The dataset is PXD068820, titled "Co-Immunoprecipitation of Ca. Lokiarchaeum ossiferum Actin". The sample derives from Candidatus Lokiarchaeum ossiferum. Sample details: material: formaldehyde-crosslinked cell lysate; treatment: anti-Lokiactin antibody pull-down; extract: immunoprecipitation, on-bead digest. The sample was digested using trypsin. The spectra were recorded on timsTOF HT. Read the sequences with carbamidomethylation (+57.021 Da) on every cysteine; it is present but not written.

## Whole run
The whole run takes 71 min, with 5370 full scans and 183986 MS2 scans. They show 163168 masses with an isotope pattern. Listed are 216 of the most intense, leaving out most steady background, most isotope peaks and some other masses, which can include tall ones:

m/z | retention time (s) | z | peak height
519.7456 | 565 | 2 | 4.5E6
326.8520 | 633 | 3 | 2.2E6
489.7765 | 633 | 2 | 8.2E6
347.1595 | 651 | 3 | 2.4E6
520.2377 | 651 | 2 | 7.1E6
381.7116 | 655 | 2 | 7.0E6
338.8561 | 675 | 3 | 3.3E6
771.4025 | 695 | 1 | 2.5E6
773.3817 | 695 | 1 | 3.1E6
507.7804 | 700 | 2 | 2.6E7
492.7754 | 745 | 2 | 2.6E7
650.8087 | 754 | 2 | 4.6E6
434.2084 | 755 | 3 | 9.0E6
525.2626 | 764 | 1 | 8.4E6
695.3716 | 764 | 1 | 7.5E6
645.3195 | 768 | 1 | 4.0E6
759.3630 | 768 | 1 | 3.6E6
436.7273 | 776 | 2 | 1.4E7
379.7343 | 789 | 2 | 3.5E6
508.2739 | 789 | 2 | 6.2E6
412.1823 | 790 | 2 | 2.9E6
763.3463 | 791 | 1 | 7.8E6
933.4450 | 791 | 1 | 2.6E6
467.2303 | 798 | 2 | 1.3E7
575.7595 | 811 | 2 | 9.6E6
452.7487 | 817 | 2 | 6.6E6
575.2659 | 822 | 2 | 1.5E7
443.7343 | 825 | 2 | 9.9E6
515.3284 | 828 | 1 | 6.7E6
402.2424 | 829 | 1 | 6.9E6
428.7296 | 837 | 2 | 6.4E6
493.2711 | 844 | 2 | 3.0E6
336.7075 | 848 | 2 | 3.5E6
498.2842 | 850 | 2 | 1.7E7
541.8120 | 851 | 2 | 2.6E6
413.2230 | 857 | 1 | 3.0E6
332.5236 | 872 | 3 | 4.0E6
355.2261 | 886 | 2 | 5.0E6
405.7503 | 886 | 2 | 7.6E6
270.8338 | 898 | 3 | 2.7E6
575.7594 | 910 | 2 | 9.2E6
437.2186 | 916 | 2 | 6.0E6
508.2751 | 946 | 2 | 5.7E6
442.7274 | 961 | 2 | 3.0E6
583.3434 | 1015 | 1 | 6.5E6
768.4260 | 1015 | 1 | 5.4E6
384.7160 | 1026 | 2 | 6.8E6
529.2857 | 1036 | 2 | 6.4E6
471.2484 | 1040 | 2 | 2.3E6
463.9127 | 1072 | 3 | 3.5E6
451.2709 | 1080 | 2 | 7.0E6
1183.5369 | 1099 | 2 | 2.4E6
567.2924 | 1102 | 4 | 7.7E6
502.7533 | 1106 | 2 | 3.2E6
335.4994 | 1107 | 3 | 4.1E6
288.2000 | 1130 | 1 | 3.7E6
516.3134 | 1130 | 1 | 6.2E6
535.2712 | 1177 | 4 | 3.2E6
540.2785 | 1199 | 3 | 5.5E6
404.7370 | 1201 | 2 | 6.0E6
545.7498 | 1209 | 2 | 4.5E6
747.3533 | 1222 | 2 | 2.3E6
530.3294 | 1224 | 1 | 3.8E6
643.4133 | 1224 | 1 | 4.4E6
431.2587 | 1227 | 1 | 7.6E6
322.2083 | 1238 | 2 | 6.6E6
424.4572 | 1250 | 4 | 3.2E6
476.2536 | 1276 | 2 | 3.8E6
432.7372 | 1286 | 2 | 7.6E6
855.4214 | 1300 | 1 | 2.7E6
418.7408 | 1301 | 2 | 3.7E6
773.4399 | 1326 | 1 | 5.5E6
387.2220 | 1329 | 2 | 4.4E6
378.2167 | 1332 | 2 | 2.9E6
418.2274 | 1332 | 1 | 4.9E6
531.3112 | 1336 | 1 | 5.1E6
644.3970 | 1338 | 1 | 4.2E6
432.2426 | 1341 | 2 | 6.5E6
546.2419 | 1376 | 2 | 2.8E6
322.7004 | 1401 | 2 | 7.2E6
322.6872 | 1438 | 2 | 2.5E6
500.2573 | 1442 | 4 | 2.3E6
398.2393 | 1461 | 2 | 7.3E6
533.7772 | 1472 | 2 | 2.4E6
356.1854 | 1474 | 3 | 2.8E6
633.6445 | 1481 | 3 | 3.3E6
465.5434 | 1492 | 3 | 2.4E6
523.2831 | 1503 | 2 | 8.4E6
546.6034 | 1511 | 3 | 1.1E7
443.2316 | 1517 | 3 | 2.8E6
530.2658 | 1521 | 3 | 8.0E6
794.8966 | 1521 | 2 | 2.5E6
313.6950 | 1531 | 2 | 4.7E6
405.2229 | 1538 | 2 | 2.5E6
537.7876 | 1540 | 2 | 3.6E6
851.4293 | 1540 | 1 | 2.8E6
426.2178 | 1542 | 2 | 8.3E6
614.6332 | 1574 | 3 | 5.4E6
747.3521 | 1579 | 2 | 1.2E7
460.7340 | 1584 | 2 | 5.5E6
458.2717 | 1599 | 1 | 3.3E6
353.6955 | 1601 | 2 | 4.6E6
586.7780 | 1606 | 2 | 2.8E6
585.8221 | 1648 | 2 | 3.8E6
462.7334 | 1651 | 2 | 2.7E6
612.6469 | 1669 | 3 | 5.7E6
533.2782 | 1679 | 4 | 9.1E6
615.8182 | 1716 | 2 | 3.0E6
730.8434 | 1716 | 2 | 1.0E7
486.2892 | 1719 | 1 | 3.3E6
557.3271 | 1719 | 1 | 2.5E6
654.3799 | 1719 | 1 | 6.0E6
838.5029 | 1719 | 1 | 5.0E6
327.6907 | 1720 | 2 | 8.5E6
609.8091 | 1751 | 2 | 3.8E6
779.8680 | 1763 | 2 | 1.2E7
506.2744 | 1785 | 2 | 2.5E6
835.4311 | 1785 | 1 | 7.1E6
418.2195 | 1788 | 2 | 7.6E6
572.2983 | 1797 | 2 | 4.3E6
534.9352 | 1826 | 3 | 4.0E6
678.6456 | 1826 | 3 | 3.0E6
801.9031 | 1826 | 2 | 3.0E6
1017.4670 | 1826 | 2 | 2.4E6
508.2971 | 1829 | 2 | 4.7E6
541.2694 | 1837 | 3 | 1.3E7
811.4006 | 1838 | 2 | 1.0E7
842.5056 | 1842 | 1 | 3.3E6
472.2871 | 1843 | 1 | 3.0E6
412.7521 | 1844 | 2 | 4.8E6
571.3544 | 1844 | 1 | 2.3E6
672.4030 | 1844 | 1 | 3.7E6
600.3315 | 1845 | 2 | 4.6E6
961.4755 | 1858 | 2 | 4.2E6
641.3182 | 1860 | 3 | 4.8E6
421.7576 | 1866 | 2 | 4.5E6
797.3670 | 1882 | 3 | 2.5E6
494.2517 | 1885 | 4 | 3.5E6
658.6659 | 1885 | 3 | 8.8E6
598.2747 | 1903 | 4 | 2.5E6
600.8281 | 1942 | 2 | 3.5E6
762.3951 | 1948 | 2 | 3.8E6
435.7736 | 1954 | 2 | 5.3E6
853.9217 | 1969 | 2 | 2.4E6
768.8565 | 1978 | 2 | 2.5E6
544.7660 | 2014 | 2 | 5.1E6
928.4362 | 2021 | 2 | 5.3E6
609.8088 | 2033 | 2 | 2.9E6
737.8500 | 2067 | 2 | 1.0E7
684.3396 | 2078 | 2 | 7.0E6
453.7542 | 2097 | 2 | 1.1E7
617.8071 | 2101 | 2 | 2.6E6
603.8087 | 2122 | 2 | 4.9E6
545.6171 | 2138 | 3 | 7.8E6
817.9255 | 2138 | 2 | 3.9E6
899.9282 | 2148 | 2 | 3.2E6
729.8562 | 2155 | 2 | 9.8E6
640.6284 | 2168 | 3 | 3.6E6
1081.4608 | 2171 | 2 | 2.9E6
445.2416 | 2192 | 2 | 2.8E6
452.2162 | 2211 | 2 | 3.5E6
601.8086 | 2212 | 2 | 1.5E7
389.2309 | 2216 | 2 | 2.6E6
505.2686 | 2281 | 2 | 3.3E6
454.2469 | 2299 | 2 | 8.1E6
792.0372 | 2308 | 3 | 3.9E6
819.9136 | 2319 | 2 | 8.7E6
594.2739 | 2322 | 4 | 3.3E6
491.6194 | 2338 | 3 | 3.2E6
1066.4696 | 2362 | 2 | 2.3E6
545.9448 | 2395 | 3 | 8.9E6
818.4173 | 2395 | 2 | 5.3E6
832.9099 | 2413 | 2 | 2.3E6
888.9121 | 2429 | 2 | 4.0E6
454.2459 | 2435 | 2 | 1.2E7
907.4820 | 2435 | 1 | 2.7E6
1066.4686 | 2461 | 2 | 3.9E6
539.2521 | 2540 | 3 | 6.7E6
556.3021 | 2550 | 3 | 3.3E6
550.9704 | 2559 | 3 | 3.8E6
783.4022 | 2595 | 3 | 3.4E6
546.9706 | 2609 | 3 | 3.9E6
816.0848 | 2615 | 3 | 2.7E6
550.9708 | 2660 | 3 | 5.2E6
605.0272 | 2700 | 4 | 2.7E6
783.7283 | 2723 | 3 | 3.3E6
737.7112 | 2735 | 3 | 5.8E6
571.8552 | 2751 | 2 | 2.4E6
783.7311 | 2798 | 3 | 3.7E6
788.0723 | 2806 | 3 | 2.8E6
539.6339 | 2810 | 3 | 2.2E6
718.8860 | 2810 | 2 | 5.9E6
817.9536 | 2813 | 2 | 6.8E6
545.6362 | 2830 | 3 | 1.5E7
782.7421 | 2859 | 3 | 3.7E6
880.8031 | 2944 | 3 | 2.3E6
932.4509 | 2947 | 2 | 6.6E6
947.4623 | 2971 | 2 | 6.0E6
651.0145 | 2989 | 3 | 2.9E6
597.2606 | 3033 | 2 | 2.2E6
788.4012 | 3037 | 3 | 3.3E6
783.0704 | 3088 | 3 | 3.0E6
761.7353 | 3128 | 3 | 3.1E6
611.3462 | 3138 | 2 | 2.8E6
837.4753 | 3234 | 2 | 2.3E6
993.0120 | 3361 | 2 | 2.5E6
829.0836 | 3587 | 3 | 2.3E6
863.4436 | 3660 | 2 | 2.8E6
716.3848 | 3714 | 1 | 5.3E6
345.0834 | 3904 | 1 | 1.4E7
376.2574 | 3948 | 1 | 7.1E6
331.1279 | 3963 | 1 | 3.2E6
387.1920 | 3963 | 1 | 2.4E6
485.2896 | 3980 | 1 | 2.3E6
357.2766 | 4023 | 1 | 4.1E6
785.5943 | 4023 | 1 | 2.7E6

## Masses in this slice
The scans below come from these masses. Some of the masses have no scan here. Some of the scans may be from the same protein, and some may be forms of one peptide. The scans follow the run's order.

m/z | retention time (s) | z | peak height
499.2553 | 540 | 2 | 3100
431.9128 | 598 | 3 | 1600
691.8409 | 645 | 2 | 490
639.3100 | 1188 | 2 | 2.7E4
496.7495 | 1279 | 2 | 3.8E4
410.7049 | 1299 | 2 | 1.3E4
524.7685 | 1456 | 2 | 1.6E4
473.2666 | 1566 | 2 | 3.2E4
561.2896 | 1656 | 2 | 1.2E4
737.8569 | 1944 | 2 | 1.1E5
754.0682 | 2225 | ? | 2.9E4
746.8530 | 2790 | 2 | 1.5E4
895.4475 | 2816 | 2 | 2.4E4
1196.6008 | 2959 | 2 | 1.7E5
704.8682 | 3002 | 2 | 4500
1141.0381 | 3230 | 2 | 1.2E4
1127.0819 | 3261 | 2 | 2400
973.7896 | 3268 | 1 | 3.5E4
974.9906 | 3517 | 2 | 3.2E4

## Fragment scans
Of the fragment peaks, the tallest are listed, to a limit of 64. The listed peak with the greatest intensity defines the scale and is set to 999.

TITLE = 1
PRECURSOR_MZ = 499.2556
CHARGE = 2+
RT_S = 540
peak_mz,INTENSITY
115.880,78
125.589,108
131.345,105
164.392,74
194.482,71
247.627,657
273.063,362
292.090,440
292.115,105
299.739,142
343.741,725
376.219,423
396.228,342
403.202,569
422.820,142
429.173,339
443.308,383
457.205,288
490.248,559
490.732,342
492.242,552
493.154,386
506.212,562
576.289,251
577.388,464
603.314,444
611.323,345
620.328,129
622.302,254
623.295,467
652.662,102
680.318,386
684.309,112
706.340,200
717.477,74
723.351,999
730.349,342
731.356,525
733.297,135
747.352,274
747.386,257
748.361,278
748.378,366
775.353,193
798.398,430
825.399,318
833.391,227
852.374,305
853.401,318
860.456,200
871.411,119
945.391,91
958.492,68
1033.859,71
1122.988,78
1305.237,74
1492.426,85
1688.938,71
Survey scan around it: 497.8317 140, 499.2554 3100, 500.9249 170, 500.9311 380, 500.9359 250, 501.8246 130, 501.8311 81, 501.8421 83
Best match: HIQNETQK (95%)
Fragment annotation: 376.219 [y3+], 860.456 [y7+], 622.302 [b5+], 723.351 [b6+], 730.349 [y6-NH3+], 833.391 [b7-H2O+]

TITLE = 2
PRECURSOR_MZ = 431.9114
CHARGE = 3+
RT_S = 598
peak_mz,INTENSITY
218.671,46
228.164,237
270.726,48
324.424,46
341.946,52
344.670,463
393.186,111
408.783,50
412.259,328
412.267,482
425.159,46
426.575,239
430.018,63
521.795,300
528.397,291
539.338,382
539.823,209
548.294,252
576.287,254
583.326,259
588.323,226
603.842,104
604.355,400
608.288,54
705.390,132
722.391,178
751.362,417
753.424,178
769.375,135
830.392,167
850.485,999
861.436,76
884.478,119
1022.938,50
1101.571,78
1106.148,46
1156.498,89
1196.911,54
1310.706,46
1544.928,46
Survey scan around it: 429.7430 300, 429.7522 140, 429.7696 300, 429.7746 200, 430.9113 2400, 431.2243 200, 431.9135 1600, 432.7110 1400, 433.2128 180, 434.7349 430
Best match: SEVKPNNIHKK (98%)
Fragment annotation: 412.267 [y3+], 753.424 [y6+], 850.485 [y7+], 539.338 [y9++], 603.842 [y10++], 769.375 [b7+], 751.362 [b7-H2O+], 576.287 [internal-PNNIH]

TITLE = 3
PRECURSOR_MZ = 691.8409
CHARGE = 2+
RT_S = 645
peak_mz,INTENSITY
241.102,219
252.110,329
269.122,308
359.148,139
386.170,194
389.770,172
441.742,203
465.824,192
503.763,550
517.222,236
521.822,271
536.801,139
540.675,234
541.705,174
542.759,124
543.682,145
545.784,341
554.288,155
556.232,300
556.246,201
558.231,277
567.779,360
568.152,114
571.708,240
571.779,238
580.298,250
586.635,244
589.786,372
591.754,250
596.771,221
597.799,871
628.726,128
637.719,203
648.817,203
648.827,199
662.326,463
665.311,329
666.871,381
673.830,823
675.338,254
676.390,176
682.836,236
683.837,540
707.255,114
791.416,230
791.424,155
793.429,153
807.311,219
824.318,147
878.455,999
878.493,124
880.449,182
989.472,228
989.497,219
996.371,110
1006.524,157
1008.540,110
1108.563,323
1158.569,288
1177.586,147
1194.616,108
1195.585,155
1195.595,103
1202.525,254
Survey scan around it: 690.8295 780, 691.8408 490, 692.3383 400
Best match: STSTQSDSSNLKK (85%); or none of these (15%)
Fragment annotation: 676.390 [y6+], 791.424 [y7+], 878.455 [y8+], 1006.524 [y9+], 503.763 [y9++], 554.288 [y10++], 1194.616 [y11+], 597.799 [y11++], 989.497 [y9-NH3+], 1177.586 [y11-NH3+], 682.836 [precursor-H2O++]

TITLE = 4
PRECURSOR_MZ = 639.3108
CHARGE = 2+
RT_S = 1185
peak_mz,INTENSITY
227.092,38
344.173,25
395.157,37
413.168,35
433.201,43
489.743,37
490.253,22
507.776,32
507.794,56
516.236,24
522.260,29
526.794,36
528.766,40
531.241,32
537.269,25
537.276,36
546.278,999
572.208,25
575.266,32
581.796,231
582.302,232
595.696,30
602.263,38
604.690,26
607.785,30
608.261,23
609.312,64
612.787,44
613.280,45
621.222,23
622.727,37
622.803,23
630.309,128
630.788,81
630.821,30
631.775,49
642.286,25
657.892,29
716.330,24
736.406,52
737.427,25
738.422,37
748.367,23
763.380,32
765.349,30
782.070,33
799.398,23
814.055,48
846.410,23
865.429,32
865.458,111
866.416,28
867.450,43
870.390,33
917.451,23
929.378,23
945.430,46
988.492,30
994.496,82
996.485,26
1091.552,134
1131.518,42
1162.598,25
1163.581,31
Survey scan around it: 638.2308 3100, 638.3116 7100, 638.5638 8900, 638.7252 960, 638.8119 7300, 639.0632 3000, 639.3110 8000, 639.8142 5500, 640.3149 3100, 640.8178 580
Best match: DAPEEFRGQTK (99%)
Fragment annotation: 736.406 [y6+], 865.458 [y7+], 994.496 [y8+], 1091.552 [y9+], 546.278 [y9++], 1162.598 [y10+], 581.796 [y10++], 413.168 [b4+], 1131.518 [b10+], 537.276 [y9-H2O++], 395.157 [b4-H2O+], 630.309 [precursor-H2O++], 630.788 [precursor-NH3++], 582.302 [y10++ isotope]

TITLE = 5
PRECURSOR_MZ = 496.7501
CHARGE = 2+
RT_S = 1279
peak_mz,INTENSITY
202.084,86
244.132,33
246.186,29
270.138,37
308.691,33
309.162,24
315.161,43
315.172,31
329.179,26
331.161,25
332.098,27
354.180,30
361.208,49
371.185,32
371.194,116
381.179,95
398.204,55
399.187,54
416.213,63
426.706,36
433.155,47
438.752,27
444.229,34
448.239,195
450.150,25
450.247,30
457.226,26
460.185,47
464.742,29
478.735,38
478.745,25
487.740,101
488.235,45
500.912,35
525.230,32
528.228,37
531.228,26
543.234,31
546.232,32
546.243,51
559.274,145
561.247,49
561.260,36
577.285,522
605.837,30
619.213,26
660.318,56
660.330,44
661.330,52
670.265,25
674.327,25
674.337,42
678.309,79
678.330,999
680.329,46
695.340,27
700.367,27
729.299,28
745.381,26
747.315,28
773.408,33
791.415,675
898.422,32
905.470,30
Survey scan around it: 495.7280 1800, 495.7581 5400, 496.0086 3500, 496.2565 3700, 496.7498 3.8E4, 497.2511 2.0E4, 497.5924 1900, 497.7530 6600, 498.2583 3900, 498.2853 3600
Best match: SNLTESDKV (99%)
Fragment annotation: 246.186 [y2+], 361.208 [y3+], 448.239 [y4+], 577.285 [y5+], 678.330 [y6+], 791.415 [y7+], 905.470 [y8+], 202.084 [b2+], 315.172 [b3+], 416.213 [b4+], 747.315 [b7+], 559.274 [y5-H2O+], 660.318 [y6-H2O+], 331.161 [y6-NH3++], 773.408 [y7-H2O+], 444.229 [y8-H2O++], 398.204 [b4-H2O+], 399.187 [b4-NH3+], 528.228 [b5-NH3+], 729.299 [b7-H2O+], 487.740 [precursor-H2O++], 488.235 [precursor-NH3++], 433.155 [internal-TESD]

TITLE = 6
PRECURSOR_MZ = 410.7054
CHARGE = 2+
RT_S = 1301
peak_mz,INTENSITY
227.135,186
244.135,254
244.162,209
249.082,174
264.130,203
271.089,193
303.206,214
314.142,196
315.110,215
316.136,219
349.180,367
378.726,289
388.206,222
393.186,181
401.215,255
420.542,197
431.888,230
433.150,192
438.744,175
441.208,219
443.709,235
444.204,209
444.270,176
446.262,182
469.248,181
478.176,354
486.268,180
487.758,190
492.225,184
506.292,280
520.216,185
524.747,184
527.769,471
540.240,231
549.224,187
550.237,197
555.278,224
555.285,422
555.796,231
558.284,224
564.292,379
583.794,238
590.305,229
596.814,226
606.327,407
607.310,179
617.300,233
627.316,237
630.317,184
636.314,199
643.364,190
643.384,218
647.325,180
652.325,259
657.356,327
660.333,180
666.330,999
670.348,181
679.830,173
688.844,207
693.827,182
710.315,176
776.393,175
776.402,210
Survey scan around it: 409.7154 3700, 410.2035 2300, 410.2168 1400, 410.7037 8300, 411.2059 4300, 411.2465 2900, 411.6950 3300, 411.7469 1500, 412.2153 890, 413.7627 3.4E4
Best match: GPCYVPK (90%)
Fragment annotation: 244.162 [y2+], 506.292 [y4+], 666.330 [y5+], 315.110 [b3+], 478.176 [b4+], 227.135 [y2-NH3+]

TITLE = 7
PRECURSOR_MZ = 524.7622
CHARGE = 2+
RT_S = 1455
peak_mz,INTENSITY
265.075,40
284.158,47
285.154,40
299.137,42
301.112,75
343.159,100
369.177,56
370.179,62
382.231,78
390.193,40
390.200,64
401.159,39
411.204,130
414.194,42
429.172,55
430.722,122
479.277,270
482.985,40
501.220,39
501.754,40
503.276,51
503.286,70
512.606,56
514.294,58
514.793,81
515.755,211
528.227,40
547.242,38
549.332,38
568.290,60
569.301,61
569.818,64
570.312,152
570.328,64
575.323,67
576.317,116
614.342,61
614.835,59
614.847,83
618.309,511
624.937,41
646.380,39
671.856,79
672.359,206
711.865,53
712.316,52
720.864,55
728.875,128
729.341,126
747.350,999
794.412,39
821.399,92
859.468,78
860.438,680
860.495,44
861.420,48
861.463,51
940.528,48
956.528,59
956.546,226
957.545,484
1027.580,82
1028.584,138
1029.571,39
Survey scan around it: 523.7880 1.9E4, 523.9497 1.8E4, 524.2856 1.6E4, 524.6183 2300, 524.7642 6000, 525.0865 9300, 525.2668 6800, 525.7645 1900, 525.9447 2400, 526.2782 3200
Best match: STIEDLNEK (99%)
Fragment annotation: 390.200 [y3+], 503.286 [y4+], 618.309 [y5+], 747.350 [y6+], 860.438 [y7+], 430.722 [y7++], 729.341 [y6-H2O+], 284.158 [b3-H2O+], 528.227 [b5-H2O+], 515.755 [precursor-H2O++]

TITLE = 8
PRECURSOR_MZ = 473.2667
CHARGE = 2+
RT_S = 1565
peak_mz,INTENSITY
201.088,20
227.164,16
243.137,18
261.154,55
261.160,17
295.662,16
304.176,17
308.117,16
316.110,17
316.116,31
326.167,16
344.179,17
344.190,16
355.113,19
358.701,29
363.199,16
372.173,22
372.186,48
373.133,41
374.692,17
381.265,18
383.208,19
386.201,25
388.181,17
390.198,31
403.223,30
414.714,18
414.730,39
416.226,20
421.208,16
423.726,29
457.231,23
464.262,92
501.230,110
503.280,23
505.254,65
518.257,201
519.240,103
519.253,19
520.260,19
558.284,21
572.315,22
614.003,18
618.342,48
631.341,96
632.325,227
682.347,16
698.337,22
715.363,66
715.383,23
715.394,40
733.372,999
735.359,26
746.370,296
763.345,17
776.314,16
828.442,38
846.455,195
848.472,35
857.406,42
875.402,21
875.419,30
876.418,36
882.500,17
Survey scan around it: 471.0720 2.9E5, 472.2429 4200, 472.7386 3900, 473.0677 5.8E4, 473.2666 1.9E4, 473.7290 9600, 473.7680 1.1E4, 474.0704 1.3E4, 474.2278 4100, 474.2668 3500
Best match: VITLEENK (99%)
Fragment annotation: 261.154 [y2+], 390.198 [y3+], 519.240 [y4+], 632.325 [y5+], 733.372 [y6+], 846.455 [y7+], 372.186 [y3-H2O+], 501.230 [y4-H2O+], 715.363 [y6-H2O+], 828.442 [y7-H2O+], 414.730 [y7-H2O++], 464.262 [precursor-H2O++], 344.179 [internal-TLE], 372.173 [internal-LEE], 373.133 [internal-EEN]

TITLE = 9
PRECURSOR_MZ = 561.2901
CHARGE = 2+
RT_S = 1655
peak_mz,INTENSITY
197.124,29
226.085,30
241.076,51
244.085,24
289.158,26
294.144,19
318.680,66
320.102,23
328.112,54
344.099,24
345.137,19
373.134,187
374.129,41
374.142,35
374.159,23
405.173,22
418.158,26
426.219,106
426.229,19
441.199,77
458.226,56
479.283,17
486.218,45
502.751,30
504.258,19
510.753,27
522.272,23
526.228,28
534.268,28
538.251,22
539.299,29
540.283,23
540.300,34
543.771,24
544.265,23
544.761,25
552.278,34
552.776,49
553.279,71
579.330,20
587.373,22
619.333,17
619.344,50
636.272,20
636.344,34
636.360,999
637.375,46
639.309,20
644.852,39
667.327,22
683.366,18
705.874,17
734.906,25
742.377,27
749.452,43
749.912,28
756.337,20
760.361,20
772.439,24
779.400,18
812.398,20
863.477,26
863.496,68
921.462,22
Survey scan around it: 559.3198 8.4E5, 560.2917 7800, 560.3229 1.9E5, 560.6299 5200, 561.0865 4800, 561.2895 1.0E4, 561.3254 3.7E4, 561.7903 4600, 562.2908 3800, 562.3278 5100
Best match: (+42.01)-SENIPLHNR (99%)
Fragment annotation: 289.158 [y2+], 426.219 [y3+], 539.299 [y4+], 636.360 [y5+], 318.680 [y5++], 749.452 [y6+], 863.477 [y7+], 373.134 [b3+], 486.218 [b4+], 522.272 [y4-NH3+], 619.333 [y5-NH3+], 241.076 [b2-H2O+], 345.137 [a3+], 552.278 [precursor-H2O++], 552.776 [precursor-NH3++]

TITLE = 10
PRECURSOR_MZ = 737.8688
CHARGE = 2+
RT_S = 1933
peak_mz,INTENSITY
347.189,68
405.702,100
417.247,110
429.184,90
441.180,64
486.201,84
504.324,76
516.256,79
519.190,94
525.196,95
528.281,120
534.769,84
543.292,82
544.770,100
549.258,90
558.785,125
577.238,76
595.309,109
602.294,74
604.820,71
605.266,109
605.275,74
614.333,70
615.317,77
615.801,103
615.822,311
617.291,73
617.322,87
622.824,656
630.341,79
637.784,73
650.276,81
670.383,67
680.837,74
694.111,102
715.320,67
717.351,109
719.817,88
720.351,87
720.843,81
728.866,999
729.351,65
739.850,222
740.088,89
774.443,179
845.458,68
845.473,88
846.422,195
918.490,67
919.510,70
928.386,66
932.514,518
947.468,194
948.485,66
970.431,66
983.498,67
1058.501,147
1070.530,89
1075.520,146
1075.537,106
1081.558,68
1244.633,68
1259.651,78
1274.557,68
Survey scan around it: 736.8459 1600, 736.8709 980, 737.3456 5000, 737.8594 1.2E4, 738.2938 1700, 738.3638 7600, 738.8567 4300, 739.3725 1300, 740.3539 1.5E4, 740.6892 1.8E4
Best match: QSALQTQIEAEEK (99%)
Fragment annotation: 605.275 [y5+], 846.422 [y7+], 947.468 [y8+], 1075.520 [y9+], 1259.651 [y11+], 528.281 [b5+], 1070.530 [b10+], 1058.501 [y9-NH3+], 728.866 [precursor-H2O++], 729.351 [precursor-NH3++]

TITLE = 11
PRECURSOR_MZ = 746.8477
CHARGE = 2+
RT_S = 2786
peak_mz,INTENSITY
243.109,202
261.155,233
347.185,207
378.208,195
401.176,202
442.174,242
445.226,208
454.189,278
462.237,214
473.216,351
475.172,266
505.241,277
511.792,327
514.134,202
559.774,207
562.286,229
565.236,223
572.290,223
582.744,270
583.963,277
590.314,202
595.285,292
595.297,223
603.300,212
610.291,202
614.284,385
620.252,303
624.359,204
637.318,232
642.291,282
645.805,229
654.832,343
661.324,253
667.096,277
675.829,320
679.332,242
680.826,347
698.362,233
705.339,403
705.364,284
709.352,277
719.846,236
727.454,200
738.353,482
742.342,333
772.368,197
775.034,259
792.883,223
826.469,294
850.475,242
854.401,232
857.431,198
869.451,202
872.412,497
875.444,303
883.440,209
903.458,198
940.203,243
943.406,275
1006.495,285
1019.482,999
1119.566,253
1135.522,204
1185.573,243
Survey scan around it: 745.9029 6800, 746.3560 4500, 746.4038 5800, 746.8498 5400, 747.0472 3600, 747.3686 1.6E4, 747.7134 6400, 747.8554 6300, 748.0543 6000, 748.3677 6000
Best match: GGQMVFYFNATEK with an M+1 precursor (99%)
Fragment annotation: 562.286 [y5+], 709.352 [y6+], 872.412 [y7+], 1019.482 [y8+], 559.774 [y9++], 243.109 [b3+], 473.216 [b5+], 854.401 [y7-H2O+]

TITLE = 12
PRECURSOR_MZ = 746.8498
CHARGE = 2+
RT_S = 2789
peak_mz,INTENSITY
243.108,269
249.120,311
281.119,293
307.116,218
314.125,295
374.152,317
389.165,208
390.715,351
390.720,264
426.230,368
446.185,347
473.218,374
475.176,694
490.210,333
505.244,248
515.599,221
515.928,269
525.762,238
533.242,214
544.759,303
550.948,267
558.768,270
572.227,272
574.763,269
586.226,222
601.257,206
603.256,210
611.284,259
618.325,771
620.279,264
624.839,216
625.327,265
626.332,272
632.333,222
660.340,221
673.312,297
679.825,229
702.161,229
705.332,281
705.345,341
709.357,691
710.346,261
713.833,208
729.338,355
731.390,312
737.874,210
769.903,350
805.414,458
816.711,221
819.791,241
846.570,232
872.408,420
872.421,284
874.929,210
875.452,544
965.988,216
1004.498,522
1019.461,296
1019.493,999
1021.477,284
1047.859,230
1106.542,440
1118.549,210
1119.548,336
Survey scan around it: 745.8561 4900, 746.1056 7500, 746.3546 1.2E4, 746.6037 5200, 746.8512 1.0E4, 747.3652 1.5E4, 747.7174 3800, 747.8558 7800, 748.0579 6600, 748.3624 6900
Best match: GGQMVFYFNATEK with an M+1 precursor (75%); or none of these (25%)
Fragment annotation: 709.357 [y6+], 872.421 [y7+], 1019.493 [y8+], 1118.549 [y9+], 243.108 [b3+], 374.152 [b4+], 473.218 [b5+], 620.279 [b6+], 603.256 [b6-NH3+], 1119.548 [y9+ isotope]

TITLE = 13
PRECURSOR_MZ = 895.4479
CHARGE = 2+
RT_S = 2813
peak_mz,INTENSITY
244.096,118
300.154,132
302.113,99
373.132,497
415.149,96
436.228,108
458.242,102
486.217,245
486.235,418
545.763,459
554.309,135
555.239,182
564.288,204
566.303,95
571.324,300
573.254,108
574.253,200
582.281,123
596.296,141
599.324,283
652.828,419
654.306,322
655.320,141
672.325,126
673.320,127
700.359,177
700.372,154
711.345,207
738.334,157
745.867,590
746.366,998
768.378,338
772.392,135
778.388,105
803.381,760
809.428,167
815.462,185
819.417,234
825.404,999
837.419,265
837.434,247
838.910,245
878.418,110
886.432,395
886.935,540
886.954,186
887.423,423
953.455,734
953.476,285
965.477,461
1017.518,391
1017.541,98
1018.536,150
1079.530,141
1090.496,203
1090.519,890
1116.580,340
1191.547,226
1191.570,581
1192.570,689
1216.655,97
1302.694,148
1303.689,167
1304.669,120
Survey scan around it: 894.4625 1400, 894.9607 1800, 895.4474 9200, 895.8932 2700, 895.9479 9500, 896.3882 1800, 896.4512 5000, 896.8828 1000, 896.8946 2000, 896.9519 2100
Best match: NEEISVVSDGIEGLQAK with an M+2 precursor (90%)
Fragment annotation: 815.462 [y8+], 1017.518 [y10+], 1116.580 [y11+], 1302.694 [y13+], 837.434 [y16++], 244.096 [b2+], 373.132 [b3+], 486.217 [b4+], 573.254 [b5+], 672.325 [b6+], 599.324 [y12-H2O++], 555.239 [b5-H2O+], 654.306 [b6-H2O+], 574.253 [b5+ isotope], 1303.689 [y13+ isotope]

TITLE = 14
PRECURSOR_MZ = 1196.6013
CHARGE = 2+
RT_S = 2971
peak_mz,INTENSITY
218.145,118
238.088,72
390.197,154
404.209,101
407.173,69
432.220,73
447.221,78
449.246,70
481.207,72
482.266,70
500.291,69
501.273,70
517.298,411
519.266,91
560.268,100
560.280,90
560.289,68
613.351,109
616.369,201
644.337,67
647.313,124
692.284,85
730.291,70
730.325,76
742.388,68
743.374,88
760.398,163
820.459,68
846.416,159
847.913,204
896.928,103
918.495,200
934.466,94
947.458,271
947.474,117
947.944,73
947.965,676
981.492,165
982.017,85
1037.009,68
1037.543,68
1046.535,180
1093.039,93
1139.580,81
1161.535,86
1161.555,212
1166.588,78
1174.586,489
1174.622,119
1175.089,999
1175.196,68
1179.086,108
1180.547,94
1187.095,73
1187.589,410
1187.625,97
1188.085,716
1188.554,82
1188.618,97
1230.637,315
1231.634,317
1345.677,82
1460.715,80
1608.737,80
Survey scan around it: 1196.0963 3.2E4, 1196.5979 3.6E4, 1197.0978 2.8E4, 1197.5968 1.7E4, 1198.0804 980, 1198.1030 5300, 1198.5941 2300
Best match: none found

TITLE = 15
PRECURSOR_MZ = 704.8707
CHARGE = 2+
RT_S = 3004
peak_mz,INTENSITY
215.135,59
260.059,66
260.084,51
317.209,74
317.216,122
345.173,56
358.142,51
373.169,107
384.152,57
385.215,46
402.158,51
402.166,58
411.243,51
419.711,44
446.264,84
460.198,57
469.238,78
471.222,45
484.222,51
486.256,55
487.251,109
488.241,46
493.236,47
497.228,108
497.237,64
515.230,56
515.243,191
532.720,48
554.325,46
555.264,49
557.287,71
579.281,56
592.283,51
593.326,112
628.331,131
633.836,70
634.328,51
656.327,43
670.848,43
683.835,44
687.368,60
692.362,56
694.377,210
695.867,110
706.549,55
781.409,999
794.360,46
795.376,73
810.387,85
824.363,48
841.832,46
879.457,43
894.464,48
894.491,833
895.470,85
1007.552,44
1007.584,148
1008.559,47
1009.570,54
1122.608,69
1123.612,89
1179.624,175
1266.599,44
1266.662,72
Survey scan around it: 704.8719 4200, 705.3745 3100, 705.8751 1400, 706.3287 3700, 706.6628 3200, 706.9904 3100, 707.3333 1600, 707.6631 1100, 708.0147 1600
Best match: AASGDIISTFELGK (99%)
Fragment annotation: 317.216 [y3+], 446.264 [y4+], 593.326 [y5+], 694.377 [y6+], 781.409 [y7+], 894.491 [y8+], 1007.584 [y9+], 1122.608 [y10+], 1179.624 [y11+], 1266.662 [y12+], 633.836 [y12++], 402.166 [b5+], 515.243 [b6+], 628.331 [b7+], 384.152 [b5-H2O+], 497.237 [b6-H2O+], 487.251 [a6+], 695.867 [precursor-H2O++], 373.169 [internal-SGDI], 1123.612 [y10+ isotope]

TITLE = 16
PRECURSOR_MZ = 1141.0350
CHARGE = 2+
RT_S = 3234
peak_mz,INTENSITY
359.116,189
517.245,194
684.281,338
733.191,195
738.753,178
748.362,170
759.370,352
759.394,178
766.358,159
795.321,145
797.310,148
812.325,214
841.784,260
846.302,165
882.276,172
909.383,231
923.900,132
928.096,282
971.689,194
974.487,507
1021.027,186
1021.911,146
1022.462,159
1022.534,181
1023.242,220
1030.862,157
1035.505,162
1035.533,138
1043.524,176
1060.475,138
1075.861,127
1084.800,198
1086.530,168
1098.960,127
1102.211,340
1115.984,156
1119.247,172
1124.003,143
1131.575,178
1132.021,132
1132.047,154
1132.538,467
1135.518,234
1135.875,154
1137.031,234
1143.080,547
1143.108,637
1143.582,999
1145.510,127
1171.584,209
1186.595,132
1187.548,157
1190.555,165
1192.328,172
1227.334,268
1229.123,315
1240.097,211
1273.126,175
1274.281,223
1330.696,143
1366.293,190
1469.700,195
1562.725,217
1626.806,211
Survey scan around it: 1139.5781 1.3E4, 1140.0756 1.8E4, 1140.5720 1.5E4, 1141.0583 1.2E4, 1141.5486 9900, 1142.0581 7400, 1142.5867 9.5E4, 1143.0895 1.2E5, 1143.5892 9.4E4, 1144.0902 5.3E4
Best match: QDDPEVQFTWYINNEQVR (45%); or none of these (55%)
Fragment annotation: 759.370 [y6+], 1035.533 [y8+], 1469.700 [y11+], 359.116 [b3+], 684.281 [b6+], 1060.475 [b9+], 795.321 [b7-NH3+], 1132.021 [precursor-H2O++], 1132.538 [precursor-NH3++]

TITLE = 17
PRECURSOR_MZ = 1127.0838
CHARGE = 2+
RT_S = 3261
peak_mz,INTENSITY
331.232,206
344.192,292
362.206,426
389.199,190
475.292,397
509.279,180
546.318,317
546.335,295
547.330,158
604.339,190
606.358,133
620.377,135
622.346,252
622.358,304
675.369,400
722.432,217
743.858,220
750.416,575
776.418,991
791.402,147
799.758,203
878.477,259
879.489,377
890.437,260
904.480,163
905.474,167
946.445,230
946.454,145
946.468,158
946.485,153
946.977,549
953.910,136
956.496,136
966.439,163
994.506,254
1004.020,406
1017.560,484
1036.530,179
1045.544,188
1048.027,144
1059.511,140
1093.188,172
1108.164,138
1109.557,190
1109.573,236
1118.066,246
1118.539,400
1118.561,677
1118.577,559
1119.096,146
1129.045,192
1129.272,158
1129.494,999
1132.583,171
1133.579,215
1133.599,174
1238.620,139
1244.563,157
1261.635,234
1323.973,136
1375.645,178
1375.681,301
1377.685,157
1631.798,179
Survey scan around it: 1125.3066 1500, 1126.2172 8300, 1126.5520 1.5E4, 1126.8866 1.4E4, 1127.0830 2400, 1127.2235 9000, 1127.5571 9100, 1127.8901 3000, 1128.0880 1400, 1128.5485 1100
Best match: FTLLFQQNEDLQTENTALK (99%)
Fragment annotation: 331.232 [y3+], 546.318 [y5+], 675.369 [y6+], 776.418 [y7+], 904.480 [y8+], 1017.560 [y9+], 509.279 [y9++], 1132.583 [y10+], 1261.635 [y11+], 1375.681 [y12+], 1631.798 [y14+], 946.468 [y16++], 362.206 [b3+], 475.292 [b4+], 622.358 [b5+], 750.416 [b6+], 878.477 [b7+], 743.858 [y13-NH3++], 994.506 [y17-NH3++], 344.192 [b3-H2O+], 604.339 [b5-H2O+], 1118.066 [precursor-H2O++], 1118.561 [precursor-NH3++], 1118.577 [precursor-H2O++ isotope], 1133.579 [y10+ isotope]

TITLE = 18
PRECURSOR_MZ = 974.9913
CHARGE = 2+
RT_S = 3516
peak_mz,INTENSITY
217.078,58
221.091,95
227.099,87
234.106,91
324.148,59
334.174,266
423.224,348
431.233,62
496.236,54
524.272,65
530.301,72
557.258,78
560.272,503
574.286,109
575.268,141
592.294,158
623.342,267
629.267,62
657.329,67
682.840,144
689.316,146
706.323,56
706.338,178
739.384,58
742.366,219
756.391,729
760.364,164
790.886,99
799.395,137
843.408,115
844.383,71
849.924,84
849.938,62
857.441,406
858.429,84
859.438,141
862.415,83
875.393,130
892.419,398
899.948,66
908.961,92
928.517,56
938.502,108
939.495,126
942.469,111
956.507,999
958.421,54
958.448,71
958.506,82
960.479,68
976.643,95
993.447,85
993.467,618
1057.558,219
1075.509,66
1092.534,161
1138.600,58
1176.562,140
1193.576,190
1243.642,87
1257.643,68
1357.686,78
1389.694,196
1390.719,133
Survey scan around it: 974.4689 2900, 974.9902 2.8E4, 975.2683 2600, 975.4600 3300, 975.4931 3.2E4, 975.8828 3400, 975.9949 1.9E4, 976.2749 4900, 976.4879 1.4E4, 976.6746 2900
Best match: GYLPEPVTVTWNSGTLTN (99%)
Fragment annotation: 234.106 [y2+], 592.294 [y6+], 706.338 [y7+], 892.419 [y8+], 993.467 [y9+], 1092.534 [y10+], 1193.576 [y11+], 1389.694 [y13+], 221.091 [b2+], 334.174 [b3+], 431.233 [b4+], 560.272 [b5+], 657.329 [b6+], 756.391 [b7+], 857.441 [b8+], 956.507 [b9+], 1057.558 [b10+], 1243.642 [b11+], 1357.686 [b12+], 217.078 [y2-NH3+], 574.286 [y6-H2O+], 575.268 [y6-NH3+], 689.316 [y7-NH3+], 875.393 [y8-NH3+], 1075.509 [y10-NH3+], 1176.562 [y11-NH3+], 938.502 [b9-H2O+], 928.517 [a9+], 423.224 [internal-PEPV], 524.272 [internal-PEPVT], 623.342 [internal-PEPVTV]

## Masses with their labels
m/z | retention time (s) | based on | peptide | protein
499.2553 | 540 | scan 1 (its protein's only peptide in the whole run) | HIQNETQK | Methylene-tetrahydrofolate reductase C-terminal-like domain-containing protein (A0ABY6HTC0) (rests on one peptide)
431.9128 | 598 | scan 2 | SEVKPNNIHKK | Uncharacterized protein (A0ABY6HPG4)
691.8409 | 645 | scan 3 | STSTQSDSSNLKK | Uncharacterized protein (A0ABY6HPG4)
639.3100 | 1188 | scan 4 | DAPEEFRGQTK | rps6e
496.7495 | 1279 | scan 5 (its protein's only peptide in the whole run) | SNLTESDKV | Uncharacterized protein (A0ABY6HUM2) (rests on one peptide)
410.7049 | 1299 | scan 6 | GPCYVPK | rps6e
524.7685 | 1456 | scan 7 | STIEDLNEK | Uncharacterized protein (A0ABY6HPG4)
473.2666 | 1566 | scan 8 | VITLEENK | rps6e
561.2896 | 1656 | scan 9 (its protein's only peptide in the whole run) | (+42.01)-SENIPLHNR | EXPERA domain-containing protein (A0ABY6HL72) (rests on one peptide)
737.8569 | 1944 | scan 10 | QSALQTQIEAEEK | Uncharacterized protein (A0ABY6HPG4)
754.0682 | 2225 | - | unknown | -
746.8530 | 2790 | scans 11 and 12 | GGQMVFYFNATEK with an M+1 precursor | FUZ/MON1/HPS1 first Longin domain-containing protein (A0ABY6HY22)
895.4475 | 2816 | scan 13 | NEEISVVSDGIEGLQAK with an M+2 precursor | Uncharacterized protein (A0ABY6HPG4)
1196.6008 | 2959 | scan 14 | unknown | -
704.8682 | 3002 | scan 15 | AASGDIISTFELGK | FUZ/MON1/HPS1 first Longin domain-containing protein (A0ABY6HY22)
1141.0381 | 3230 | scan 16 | QDDPEVQFTWYINNEQVR (only a guess) | -
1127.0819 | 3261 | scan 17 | FTLLFQQNEDLQTENTALK | Uncharacterized protein (A0ABY6HPG4)
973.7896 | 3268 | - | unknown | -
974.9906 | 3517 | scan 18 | GYLPEPVTVTWNSGTLTN | -

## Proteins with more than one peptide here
- Scans 2, 3, 7, 10, 13 and 17: 6 peptides of Uncharacterized protein (NEF87_000716, A0ABY6HPG4). These scans cover residues 52-64, 74-84, 152-164 and 215-259 of its 300 residues.
- Scans 4, 6 and 8: 3 peptides of Small ribosomal subunit protein eS6 (rps6e, A0ABY6HRG8). These scans cover residues 16-34 and 88-94 of its 139 residues.
- Scans 11 and 15: 2 peptides of FUZ/MON1/HPS1 first Longin domain-containing protein (NEF87_004714, A0ABY6HY22). These scans cover residues 13-25 and 49-62 of its 135 residues. Scan 12 may belong here too.